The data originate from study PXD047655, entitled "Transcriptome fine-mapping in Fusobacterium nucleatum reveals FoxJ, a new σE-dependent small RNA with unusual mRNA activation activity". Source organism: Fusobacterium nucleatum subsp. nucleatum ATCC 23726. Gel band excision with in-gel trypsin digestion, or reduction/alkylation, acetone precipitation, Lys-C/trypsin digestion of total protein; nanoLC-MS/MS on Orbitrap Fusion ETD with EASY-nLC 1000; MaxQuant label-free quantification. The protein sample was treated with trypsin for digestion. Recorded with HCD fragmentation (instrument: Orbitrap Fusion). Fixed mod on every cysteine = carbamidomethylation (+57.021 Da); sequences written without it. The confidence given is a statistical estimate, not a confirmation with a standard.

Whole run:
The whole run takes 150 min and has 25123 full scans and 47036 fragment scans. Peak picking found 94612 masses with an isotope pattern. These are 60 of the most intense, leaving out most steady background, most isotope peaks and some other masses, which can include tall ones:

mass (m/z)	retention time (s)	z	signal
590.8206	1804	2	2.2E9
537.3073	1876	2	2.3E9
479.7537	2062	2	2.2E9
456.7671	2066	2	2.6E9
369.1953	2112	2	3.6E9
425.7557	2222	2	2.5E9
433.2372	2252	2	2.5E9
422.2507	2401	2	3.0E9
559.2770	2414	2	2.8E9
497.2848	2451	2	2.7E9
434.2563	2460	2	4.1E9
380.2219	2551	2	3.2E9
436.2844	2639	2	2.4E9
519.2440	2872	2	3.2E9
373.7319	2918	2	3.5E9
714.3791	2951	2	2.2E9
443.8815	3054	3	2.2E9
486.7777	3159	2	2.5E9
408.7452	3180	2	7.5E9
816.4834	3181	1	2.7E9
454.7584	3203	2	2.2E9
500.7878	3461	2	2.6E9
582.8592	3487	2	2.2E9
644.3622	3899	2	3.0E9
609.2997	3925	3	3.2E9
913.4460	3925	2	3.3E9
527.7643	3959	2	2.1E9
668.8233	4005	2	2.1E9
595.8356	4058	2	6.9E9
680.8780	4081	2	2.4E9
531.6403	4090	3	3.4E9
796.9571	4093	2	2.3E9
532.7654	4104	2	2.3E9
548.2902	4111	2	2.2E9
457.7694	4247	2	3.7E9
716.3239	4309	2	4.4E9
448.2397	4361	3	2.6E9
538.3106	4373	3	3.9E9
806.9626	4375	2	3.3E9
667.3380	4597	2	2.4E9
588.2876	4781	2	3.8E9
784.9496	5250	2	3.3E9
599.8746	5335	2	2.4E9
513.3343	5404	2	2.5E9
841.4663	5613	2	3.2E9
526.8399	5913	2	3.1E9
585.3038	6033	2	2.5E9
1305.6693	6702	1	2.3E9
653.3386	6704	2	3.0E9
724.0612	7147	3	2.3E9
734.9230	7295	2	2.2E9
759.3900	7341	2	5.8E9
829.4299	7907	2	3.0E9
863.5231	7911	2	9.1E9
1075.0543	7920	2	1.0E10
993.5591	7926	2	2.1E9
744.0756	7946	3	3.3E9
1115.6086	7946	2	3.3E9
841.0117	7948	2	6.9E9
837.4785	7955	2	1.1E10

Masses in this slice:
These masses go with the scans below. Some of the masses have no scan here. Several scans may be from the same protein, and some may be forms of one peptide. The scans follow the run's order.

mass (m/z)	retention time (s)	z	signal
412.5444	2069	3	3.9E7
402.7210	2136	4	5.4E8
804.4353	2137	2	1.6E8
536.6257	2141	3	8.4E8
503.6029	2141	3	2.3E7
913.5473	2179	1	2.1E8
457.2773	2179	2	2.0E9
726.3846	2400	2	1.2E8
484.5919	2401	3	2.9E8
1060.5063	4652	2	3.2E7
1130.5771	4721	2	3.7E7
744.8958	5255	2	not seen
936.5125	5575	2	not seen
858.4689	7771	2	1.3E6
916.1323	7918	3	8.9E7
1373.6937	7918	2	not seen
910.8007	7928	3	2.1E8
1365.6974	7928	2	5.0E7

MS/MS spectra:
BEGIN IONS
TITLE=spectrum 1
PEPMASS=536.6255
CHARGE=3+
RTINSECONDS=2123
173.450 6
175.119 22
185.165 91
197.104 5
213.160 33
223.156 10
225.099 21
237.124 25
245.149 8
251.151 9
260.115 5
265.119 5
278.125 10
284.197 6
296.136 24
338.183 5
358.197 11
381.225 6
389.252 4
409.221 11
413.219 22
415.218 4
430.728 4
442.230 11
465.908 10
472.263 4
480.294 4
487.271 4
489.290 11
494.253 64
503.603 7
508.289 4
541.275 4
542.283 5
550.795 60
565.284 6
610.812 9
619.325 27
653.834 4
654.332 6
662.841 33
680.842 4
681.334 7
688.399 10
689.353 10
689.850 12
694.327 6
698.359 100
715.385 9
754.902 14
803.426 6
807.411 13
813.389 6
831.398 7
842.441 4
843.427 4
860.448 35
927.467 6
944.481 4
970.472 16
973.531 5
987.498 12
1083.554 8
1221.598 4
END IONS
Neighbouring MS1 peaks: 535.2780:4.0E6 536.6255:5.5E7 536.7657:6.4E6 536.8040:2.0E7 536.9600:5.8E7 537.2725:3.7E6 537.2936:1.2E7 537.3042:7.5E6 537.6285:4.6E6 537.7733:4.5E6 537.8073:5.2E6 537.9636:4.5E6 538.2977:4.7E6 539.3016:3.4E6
Peak identities: y1 175.119 | y4 489.290 | y4++ 245.149 | y6 715.385 | y6++ 358.197 | y7++ 415.218 | y9 987.498 | y9++ 494.253 | y10++ 550.795 | y11++ 619.325 | y12++ 662.841 | y12+++ 442.230 | y13++ 698.359 | y13+++ 465.908 | y14++ 754.902 | y14+++ 503.603 | b2 213.160 | b3 284.197 | b5 508.289 | b12++ 610.812 | y4-NH3 472.263 | y9-NH3 970.472 | y10-NH3 1083.554 | y10-NH3++ 542.283 | y12-H2O++ 653.834 | y12-NH3++ 654.332 | y13-H2O++ 689.353 | y13-NH3++ 689.850 | a2 185.165 | a5 480.294 | int. SH-CO 197.104 | int. HI-CO 223.156 | int. SH 225.099 | int. HI 251.151 | int. ASH-H2O 278.125 | int. ASH 296.136 | int. SHI 338.183 | int. IASH 409.221 | int. PETGR 541.275
Best candidate: VIASHIGTNPETGRR (firm)
Protein: 3-oxoacid CoA-transferase, A subunit (ctfA, D5RCS0)

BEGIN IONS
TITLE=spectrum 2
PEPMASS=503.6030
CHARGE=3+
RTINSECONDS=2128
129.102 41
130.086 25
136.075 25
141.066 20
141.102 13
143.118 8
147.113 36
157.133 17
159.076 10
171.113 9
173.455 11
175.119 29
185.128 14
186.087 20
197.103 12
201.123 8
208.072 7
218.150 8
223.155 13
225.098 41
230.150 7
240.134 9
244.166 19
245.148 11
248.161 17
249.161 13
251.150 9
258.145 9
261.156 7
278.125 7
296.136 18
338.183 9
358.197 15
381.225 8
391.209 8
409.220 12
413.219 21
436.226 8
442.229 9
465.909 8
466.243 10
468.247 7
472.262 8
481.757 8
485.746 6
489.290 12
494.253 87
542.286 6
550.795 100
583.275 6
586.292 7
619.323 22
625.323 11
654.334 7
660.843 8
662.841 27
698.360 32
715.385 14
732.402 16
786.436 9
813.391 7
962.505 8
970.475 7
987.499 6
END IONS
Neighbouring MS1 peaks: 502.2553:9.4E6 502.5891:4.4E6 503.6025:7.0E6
Relative to scan 1, the neutral mass is about 99.07 Da lighter. The two peak together, so the shorter may have broken off the longer in the ion source. The peaks in common include that scan's y9, y9++, y10++, y11++, y12++, y12+++, y13++ and y13+++. Shifted by that mass: scan 1's b3 to 185.128 (b2 here), b5 to 409.220 (b4 here).
Peak identities: y1 175.119 | y4 489.290 | y4++ 245.148 | y6 715.385 | y6++ 358.197 | y9 987.499 | y9++ 494.253 | y10++ 550.795 | y11++ 619.323 | y11+++ 413.219 | y12++ 662.841 | y12+++ 442.229 | y13++ 698.360 | y13+++ 465.909 | b2 185.128 | b4 409.220 | y4-NH3 472.262 | y9-NH3 970.475 | y10-NH3++ 542.286 | b4-H2O 391.209 | a2 157.133 | a3 244.166 | a4 381.225 | int. AS-H2O 141.066 | int. IG-CO 143.118 | int. AS 159.076 | int. IG 171.113 | int. SH-CO 197.103 | int. HI-CO 223.155 | int. SH 225.098 | int. HI 251.150 | int. ASH-H2O 278.125 | int. ASH 296.136 | int. SHI 338.183 | y13+++ isotope 466.243
Best candidate: IASHIGTNPETGRR (firm)
Protein: 3-oxoacid CoA-transferase, A subunit (ctfA, D5RCS0)

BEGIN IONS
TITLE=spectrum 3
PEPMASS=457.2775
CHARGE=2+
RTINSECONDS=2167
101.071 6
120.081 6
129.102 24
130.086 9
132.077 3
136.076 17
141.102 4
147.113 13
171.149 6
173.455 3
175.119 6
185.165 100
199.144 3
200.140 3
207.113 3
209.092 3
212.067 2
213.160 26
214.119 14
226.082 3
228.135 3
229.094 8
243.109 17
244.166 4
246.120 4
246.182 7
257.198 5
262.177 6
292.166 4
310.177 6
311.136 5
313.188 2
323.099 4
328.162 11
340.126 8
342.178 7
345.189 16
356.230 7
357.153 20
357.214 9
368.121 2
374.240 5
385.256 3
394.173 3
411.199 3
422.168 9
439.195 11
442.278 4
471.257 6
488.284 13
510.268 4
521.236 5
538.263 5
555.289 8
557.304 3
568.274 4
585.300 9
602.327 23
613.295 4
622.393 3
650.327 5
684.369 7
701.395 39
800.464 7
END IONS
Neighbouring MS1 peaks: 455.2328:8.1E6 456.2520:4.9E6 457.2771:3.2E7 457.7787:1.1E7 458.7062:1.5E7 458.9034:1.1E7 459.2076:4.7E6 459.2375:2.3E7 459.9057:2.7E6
Peak identities: y1 147.113 | y2 246.182 | y3 374.240 | y4 488.284 | y5 602.327 | y6 701.395 | y7 800.464 | b2 213.160 | y1-H2O 129.102 | y1-NH3 130.086 | y3-H2O 356.230 | y3-NH3 357.214 | y4-NH3 471.257 | y5-NH3 585.300 | y6-NH3 684.369 | a2 185.165 | int. VV-CO 171.149 | int. VV 199.144 | int. QV-CO 200.140 | int. VN 214.119 | int. QV 228.135 | int. NN 229.094 | int. NQ 243.109 | int. VVN 313.188 | int. VNN 328.162 | int. NQV 342.178 | int. NNQ 357.153 | Imm-Q 101.071
Best candidate: LVVNNQVK (firm)
Protein: 3-oxoacid CoA-transferase, A subunit (ctfA, D5RCS0)

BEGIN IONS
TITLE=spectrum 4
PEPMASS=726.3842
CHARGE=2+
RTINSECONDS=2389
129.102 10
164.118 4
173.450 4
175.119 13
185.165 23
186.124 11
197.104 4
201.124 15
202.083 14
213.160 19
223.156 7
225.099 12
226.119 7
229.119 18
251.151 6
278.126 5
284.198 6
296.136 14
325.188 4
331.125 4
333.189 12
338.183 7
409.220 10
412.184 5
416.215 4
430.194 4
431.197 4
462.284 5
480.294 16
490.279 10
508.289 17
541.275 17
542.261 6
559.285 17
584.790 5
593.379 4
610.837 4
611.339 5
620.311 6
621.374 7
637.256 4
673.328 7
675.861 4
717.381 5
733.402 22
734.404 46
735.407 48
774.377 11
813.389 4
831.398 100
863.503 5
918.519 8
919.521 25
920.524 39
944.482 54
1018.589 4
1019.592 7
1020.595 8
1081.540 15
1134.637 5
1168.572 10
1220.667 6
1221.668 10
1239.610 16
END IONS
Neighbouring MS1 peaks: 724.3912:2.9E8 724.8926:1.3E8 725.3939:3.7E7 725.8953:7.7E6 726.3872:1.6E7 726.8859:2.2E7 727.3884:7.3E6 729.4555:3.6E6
Compared with scan 1, this peptide measures about 156.10 Da lighter. The peaks in common include that scan's b2, b3, b5 and y1. Moved by the same mass, divided by the ion's charge: that scan's y4 to 333.189 (y3 here), y6 to 559.285 (y5 here), y9 to 831.398 (y8 here), y11++ to 541.275 (y10++ here), y12++ to 584.790 (y11++ here).
Peak identities: y1 175.119 | y3 333.189 | y5 559.285 | y6 673.328 | y7 774.377 | y8 831.398 | y9 944.482 | y10 1081.540 | y10++ 541.275 | y11 1168.572 | y11++ 584.790 | y12 1239.610 | y12++ 620.311 | b2 213.160 | b3 284.198 | b5 508.289 | b6 621.374 | y5-NH3 542.261 | y8-H2O 813.389 | b5-H2O 490.279 | a2 185.165 | a5 480.294 | a6 593.379 | parent-H2O++ 717.381 | int. SH-CO 197.104 | int. HI-CO 223.156 | int. SH 225.099 | int. HI 251.151 | int. ASH-H2O 278.126 | int. ASH 296.136 | int. SHI 338.183 | int. IASH 409.220
Best candidate: VIASHIGTNPETGR (firm)
Protein: 3-oxoacid CoA-transferase, A subunit (ctfA, D5RCS0)

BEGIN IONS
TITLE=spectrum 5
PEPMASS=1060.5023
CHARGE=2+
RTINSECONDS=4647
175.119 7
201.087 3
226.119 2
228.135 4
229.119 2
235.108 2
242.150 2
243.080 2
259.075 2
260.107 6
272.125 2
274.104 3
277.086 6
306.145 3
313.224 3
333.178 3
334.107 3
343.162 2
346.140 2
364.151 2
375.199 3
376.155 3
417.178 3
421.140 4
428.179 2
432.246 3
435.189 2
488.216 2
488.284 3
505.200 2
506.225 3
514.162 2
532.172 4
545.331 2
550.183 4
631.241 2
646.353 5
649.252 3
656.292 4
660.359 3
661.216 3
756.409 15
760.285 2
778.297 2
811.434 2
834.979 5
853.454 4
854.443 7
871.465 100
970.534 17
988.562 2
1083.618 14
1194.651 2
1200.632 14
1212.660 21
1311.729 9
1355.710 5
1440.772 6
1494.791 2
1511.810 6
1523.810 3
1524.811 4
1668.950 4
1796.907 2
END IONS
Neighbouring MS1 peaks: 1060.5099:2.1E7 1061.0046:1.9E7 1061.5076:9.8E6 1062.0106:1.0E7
Peak identities: y1 175.119 | y3 375.199 | y4 488.284 | y6 646.353 | y8 871.465 | y9 970.534 | y10 1083.618 | y11 1212.660 | y12 1311.729 | y13 1440.772 | b2 260.107 | y8-H2O 853.454 | y8-NH3 854.443 | y11-H2O 1194.651 | y14-CH4SO 1523.810 | y17-CH4SO 1796.907 | b2-NH3 243.080 | int. PQ 226.119 | int. EV 229.119 | int. EM[Oxidation]-H2O 259.075 | int. SGE 274.104 | int. EM[Oxidation] 277.086 | int. GEM[Oxidation] 334.107 | int. M[Oxidation]EV 376.155 | int. SGEM[Oxidation] 421.140 | int. EM[Oxidation]EV 505.200 | y14-CH4SO isotope 1524.811
Best candidate: MQSGEM[Oxidation]EVELVPQGTLAER (good)
Protein: 3-oxoacid CoA-transferase, A subunit (ctfA, D5RCS0)
Likely also present: EAYAAVEANPSENIDIVGEK, charge 2, m/z 1060.01; its peaks: b2 201.087 | y3 333.178 | b3 364.151 | y4 432.246 | b4 435.189 | b5 506.225 | y5 545.331 | y6 660.359

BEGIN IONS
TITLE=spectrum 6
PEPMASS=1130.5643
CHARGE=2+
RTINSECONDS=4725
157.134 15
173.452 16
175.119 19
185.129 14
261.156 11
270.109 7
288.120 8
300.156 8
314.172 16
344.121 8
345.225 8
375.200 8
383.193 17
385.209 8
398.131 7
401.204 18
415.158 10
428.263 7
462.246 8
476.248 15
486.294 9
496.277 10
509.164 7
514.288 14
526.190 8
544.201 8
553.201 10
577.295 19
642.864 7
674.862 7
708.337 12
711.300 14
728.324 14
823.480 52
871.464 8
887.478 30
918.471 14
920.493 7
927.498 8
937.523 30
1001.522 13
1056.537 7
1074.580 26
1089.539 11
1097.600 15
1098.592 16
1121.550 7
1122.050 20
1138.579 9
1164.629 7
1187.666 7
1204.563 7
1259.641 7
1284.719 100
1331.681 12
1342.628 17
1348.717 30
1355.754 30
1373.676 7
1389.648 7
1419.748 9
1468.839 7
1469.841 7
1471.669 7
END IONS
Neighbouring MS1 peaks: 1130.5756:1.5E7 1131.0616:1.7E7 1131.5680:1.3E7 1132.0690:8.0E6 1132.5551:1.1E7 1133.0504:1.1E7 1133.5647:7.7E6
Peak identities: y2 261.156 | y3 375.200 | y4 476.248 | y5 577.295 | y6 708.337 | y8 918.471 | y10 1089.539 | b3 300.156 | b4 401.204 | b5 514.288 | b8 927.498 | b9 1056.537 | b4-H2O 383.193 | b5-H2O 496.277 | a5 486.294 | parent-NH3++ 1121.550 | int. GET-H2O 270.109 | int. GET 288.120 | int. ENGN 415.158 | parent-NH3++ isotope 1122.050
Best candidate: IGETLIYHENGNPLMTTNNK with an M+1 precursor (good)
Protein: MORN repeat protein (HMPREF0397_0397, D5RB12)
Likely also present: AIEANNDLAPLHNPANLM[Oxidation]GIR, charge 2, m/z 1130.58; its peaks: y1 175.119 | b2 185.129 | b3 314.172 | y3 345.225 | b4 385.209 | b7 728.324 | y8 887.478 | y9 1001.522 | y10 1138.579 | b12 1259.641 | y12 1348.717 | b13 1373.676 | y13 1419.748

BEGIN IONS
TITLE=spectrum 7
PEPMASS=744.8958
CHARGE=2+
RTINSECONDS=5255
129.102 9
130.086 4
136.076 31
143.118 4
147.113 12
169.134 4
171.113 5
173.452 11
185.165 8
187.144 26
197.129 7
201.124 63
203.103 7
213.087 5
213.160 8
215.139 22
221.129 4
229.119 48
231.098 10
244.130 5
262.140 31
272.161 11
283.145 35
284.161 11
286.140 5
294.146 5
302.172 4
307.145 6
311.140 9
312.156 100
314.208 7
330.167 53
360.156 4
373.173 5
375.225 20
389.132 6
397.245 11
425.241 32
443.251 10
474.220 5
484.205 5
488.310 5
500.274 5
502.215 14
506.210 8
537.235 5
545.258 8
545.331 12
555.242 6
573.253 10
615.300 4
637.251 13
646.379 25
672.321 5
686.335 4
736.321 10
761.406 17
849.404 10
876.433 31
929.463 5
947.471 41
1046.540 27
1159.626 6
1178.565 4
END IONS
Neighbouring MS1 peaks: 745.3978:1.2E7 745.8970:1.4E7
Peak identities: y1 147.113 | y2 262.140 | y3 375.225 | y4 488.310 | y5 545.331 | y6 646.379 | y7 761.406 | y8 876.433 | y9 947.471 | y10 1046.540 | y11 1159.626 | b2 229.119 | b3 330.167 | b4 443.251 | y1-H2O 129.102 | y1-NH3 130.086 | y2-H2O 244.130 | y9-H2O 929.463 | b3-H2O 312.156 | b4-H2O 425.241 | a2 201.124 | a3 302.172 | int. VA-CO 143.118 | int. VA 171.113 | int. IV-CO 185.165 | int. LT-CO 187.144 | int. LT-H2O 197.129 | int. IV 213.160 | int. LT 215.139 | int. TGL 272.161 | int. VAN[Deamidated] 286.140 | int. TIV 314.208 | int. N[Deamidated]DTG 389.132
Best candidate: DLTIVAN[Deamidated]DTGLIDK (firm)
Protein: 3-oxoacid CoA-transferase, A subunit (ctfA, D5RCS0)

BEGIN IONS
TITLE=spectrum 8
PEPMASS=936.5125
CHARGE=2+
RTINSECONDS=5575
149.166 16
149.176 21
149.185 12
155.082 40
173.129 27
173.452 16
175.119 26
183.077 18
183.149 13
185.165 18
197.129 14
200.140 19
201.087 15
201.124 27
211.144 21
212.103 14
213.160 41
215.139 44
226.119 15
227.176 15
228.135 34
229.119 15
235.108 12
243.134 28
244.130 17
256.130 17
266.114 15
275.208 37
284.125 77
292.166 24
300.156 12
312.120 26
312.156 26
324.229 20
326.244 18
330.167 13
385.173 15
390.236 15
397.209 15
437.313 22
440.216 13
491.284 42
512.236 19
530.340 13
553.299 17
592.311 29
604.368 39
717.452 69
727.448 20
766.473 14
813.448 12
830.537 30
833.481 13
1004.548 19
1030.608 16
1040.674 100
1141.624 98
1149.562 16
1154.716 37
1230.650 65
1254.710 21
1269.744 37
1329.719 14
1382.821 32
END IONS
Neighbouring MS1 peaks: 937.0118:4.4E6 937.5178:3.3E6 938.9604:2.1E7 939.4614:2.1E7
Peak identities: y1 175.119 | y5 530.340 | y13 1329.719 | b2 229.119 | b3 330.167 | y16-NH3++ 813.448 | b3-H2O 312.156 | a2 201.124
Best candidate: DLTIVANDTGLIDKGIGR with an M+1 precursor (speculative) or AVESRVDKRPMLSDLR (speculative)
Protein: 3-oxoacid CoA-transferase, A subunit (ctfA, D5RCS0), if the peptide is right

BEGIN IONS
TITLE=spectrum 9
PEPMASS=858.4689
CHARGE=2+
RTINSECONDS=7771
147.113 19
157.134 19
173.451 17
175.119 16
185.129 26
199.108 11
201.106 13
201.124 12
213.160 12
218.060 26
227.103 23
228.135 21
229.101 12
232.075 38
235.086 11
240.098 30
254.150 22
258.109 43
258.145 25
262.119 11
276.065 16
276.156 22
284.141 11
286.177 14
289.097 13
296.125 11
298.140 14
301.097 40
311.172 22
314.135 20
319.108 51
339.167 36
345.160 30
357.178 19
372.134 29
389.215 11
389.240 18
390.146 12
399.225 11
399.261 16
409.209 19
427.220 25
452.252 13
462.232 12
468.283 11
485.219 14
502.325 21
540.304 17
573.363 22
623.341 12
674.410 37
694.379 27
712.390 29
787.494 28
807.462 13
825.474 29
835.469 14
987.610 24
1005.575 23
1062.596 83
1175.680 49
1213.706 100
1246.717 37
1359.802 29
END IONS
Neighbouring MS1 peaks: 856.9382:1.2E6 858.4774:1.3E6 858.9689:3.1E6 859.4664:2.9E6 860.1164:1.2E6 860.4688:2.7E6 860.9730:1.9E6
Peak identities: y1 147.113 | y2 276.156 | y3 389.240 | y4 502.325 | y5 573.363 | y6 674.410 | y7 787.494 | y9 987.610 | y11 1213.706 | b2 185.129 | b3 345.160 | y2-H2O 258.145 | b5-H2O 485.219 | a2 157.134 | int. ITA 286.177 | int. ACG 289.097 | int. PES-H2O 296.125 | int. CGT-H2O 301.097 | int. PES 314.135 | int. CGT 319.108 | int. ACGT 390.146 | int. IITA 399.261 | int. PESI 427.220 | int. PESII 540.304
Best candidate: IACGTPESIITALIEK (firm)
Protein: 3-oxoacid CoA-transferase, A subunit (ctfA, D5RCS0)

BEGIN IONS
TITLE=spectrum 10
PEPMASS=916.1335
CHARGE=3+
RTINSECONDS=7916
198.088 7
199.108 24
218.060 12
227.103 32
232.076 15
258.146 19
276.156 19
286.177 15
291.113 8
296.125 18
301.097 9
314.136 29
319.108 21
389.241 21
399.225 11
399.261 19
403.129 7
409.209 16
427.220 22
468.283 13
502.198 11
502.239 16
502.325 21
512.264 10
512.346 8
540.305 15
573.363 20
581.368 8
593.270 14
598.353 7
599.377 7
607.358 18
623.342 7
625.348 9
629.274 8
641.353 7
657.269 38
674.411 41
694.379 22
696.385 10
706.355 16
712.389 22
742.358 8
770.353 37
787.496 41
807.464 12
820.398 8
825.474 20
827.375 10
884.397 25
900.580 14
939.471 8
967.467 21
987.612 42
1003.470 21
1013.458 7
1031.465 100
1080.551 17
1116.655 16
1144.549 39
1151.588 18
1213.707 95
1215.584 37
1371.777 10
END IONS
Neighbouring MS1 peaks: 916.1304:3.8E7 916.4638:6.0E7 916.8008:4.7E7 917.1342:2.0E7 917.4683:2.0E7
Compared with scan 9, the neutral mass is about 1030.46 Da heavier. Recurring here: that scan's y2, y3, y4, y5, y6, y7, y9 and y11. Shifted by that mass: scan 9's b2 to 1215.584 (b12 here).
Peak identities: y2 276.156 | y3 389.241 | y4 502.325 | y5 573.363 | y6 674.411 | y7 787.496 | y8 900.580 | y9 987.612 | y10 1116.655 | y11 1213.707 | y11++ 607.358 | y13 1371.777 | b6 657.269 | b7 770.353 | b8 827.375 | b9 884.397 | b10 1031.465 | b11 1144.549 | b12 1215.584 | y2-H2O 258.146 | y11-H2O++ 598.353 | b4-H2O 403.129 | b5-H2O 502.198 | b6-CH4SO 593.270 | b7-CH4SO 706.355 | b9-CH4SO 820.398 | b10-CH4SO 967.467 | b10-H2O 1013.458 | b11-CH4SO 1080.551 | b12-CH4SO 1151.588 | a6 629.274 | a7 742.358 | a10 1003.470 | int. TP 199.108 | int. CG 218.060 | int. PE 227.103 | int. AC 232.076 | int. ITA 286.177 | int. PES-H2O 296.125 | int. CGT-H2O 301.097 | int. PES 314.136 | int. CGT 319.108 | int. IITA 399.261 | int. PESI 427.220 | int. PESII 540.305 | int. PESIIT 641.353
Best candidate: DGM[Oxidation]TVHIGGFIACGTPESIITALIEK (firm)
Protein: 3-oxoacid CoA-transferase, A subunit (ctfA, D5RCS0)

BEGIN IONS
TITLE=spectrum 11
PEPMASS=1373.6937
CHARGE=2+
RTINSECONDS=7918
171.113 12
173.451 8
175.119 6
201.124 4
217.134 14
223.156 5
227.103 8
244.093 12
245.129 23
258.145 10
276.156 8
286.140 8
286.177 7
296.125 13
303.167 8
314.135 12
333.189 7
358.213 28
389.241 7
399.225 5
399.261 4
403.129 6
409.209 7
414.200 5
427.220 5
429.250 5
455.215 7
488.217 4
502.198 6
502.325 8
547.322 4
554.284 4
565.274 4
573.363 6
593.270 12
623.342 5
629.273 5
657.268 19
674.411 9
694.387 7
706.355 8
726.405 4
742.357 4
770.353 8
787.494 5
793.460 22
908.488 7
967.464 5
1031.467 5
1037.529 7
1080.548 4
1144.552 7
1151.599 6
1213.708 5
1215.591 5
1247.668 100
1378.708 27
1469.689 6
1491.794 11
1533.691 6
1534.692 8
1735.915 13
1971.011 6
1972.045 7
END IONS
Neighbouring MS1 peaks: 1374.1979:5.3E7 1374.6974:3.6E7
The same neutral mass as scan 10, in a different charge state and at about the same time. The peaks in common include that scan's b12, y2, y3, y4, y5, y6, y7 and y11.
Peak identities: y2 276.156 | y3 389.241 | y4 502.325 | y5 573.363 | y6 674.411 | y7 787.494 | y11 1213.708 | b6 657.268 | b7 770.353 | b10 1031.467 | b11 1144.552 | b12 1215.591 | b15 1533.691 | y2-H2O 258.145 | b4-H2O 403.129 | b5-H2O 502.198 | b6-CH4SO 593.270 | b7-CH4SO 706.355 | b10-CH4SO 967.464 | b11-CH4SO 1080.548 | b15-CH4SO 1469.689 | a6 629.273 | a7 742.357 | b15 isotope 1534.692
Best candidate: DGM[Oxidation]TVHIGGFIACGTPESIITALIEK (good)
Protein: 3-oxoacid CoA-transferase, A subunit (ctfA, D5RCS0)

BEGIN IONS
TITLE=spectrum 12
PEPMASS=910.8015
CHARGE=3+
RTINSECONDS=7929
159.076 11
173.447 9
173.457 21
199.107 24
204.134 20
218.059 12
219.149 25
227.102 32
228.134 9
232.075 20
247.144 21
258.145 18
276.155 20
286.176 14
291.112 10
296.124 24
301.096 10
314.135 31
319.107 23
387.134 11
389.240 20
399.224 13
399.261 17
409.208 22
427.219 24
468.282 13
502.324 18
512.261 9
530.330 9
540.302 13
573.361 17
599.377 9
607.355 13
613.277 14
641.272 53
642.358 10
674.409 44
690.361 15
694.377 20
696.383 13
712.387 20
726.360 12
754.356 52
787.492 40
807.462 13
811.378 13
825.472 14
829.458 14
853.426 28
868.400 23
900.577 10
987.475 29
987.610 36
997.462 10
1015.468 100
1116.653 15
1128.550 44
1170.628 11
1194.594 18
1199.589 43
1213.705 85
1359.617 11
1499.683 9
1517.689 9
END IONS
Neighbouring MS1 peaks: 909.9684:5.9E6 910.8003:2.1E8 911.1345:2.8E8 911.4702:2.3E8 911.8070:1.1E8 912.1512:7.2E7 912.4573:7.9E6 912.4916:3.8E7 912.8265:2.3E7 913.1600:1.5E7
Compared with scan 11, this peptide measures about 15.99 Da lighter. Shared peaks include that scan's y2, y3, y4, y5, y6, y7 and y11. Moved by the same mass: that scan's b6 to 641.272, b7 to 754.356, b10 to 1015.468, b11 to 1128.550, b12 to 1199.589.
Peak identities: y2 276.155 | y3 389.240 | y4 502.324 | y5 573.361 | y6 674.409 | y7 787.492 | y8 900.577 | y9 987.610 | y10 1116.653 | y11 1213.705 | y11++ 607.355 | b6 641.272 | b7 754.356 | b8 811.378 | b9 868.400 | b10 1015.468 | b11 1128.550 | b12 1199.589 | b13 1359.617 | b15 1517.689 | y2-H2O 258.145 | b4-H2O 387.134 | b10-H2O 997.462 | b15-H2O 1499.683 | a6 613.277 | a7 726.360 | a10 987.475 | int. GT 159.076 | int. TP 199.107 | int. CG 218.059 | int. PE 227.102 | int. IGG 228.134 | int. AC 232.075 | int. ITA 286.176 | int. PES-H2O 296.124 | int. CGT-H2O 301.096 | int. PES 314.135 | int. CGT 319.107 | int. IITA 399.261 | int. PESI 427.219 | int. PESII 540.302
Best candidate: DGMTVHIGGFIACGTPESIITALIEK (firm)
Protein: 3-oxoacid CoA-transferase, A subunit (ctfA, D5RCS0)

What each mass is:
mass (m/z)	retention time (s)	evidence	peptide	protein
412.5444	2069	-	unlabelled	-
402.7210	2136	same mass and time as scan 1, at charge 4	VIASHIGTNPETGRR	ctfA
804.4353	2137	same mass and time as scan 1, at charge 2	VIASHIGTNPETGRR	ctfA
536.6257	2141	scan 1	VIASHIGTNPETGRR	ctfA
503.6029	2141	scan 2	IASHIGTNPETGRR	ctfA
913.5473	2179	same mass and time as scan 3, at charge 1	LVVNNQVK	ctfA
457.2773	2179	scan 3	LVVNNQVK	ctfA
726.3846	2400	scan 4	VIASHIGTNPETGR	ctfA
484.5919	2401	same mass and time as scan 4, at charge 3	VIASHIGTNPETGR	ctfA
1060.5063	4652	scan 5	MQSGEM[Oxidation]EVELVPQGTLAER	ctfA
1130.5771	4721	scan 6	IGETLIYHENGNPLMTTNNK with an M+1 precursor	MORN repeat protein (D5RB12)
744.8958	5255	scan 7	DLTIVAN[Deamidated]DTGLIDK	ctfA
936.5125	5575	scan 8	DLTIVANDTGLIDKGIGR with an M+1 precursor (only a guess)	ctfA, if the peptide is right
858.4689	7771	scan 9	IACGTPESIITALIEK	ctfA
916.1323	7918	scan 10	DGM[Oxidation]TVHIGGFIACGTPESIITALIEK	ctfA
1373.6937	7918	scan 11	DGM[Oxidation]TVHIGGFIACGTPESIITALIEK	ctfA
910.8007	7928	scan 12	DGMTVHIGGFIACGTPESIITALIEK	ctfA
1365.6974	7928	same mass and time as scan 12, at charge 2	DGMTVHIGGFIACGTPESIITALIEK	ctfA

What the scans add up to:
- Scans 1, 2, 3, 4, 5, 7, 9, 10, 11 and 12: 8 peptides of 3-oxoacid CoA-transferase, A subunit (ctfA, D5RCS0). These scans cover residues 17-42, 46-59, 64-71 and 73-106 of its 217 residues. Scan 8 may belong here too.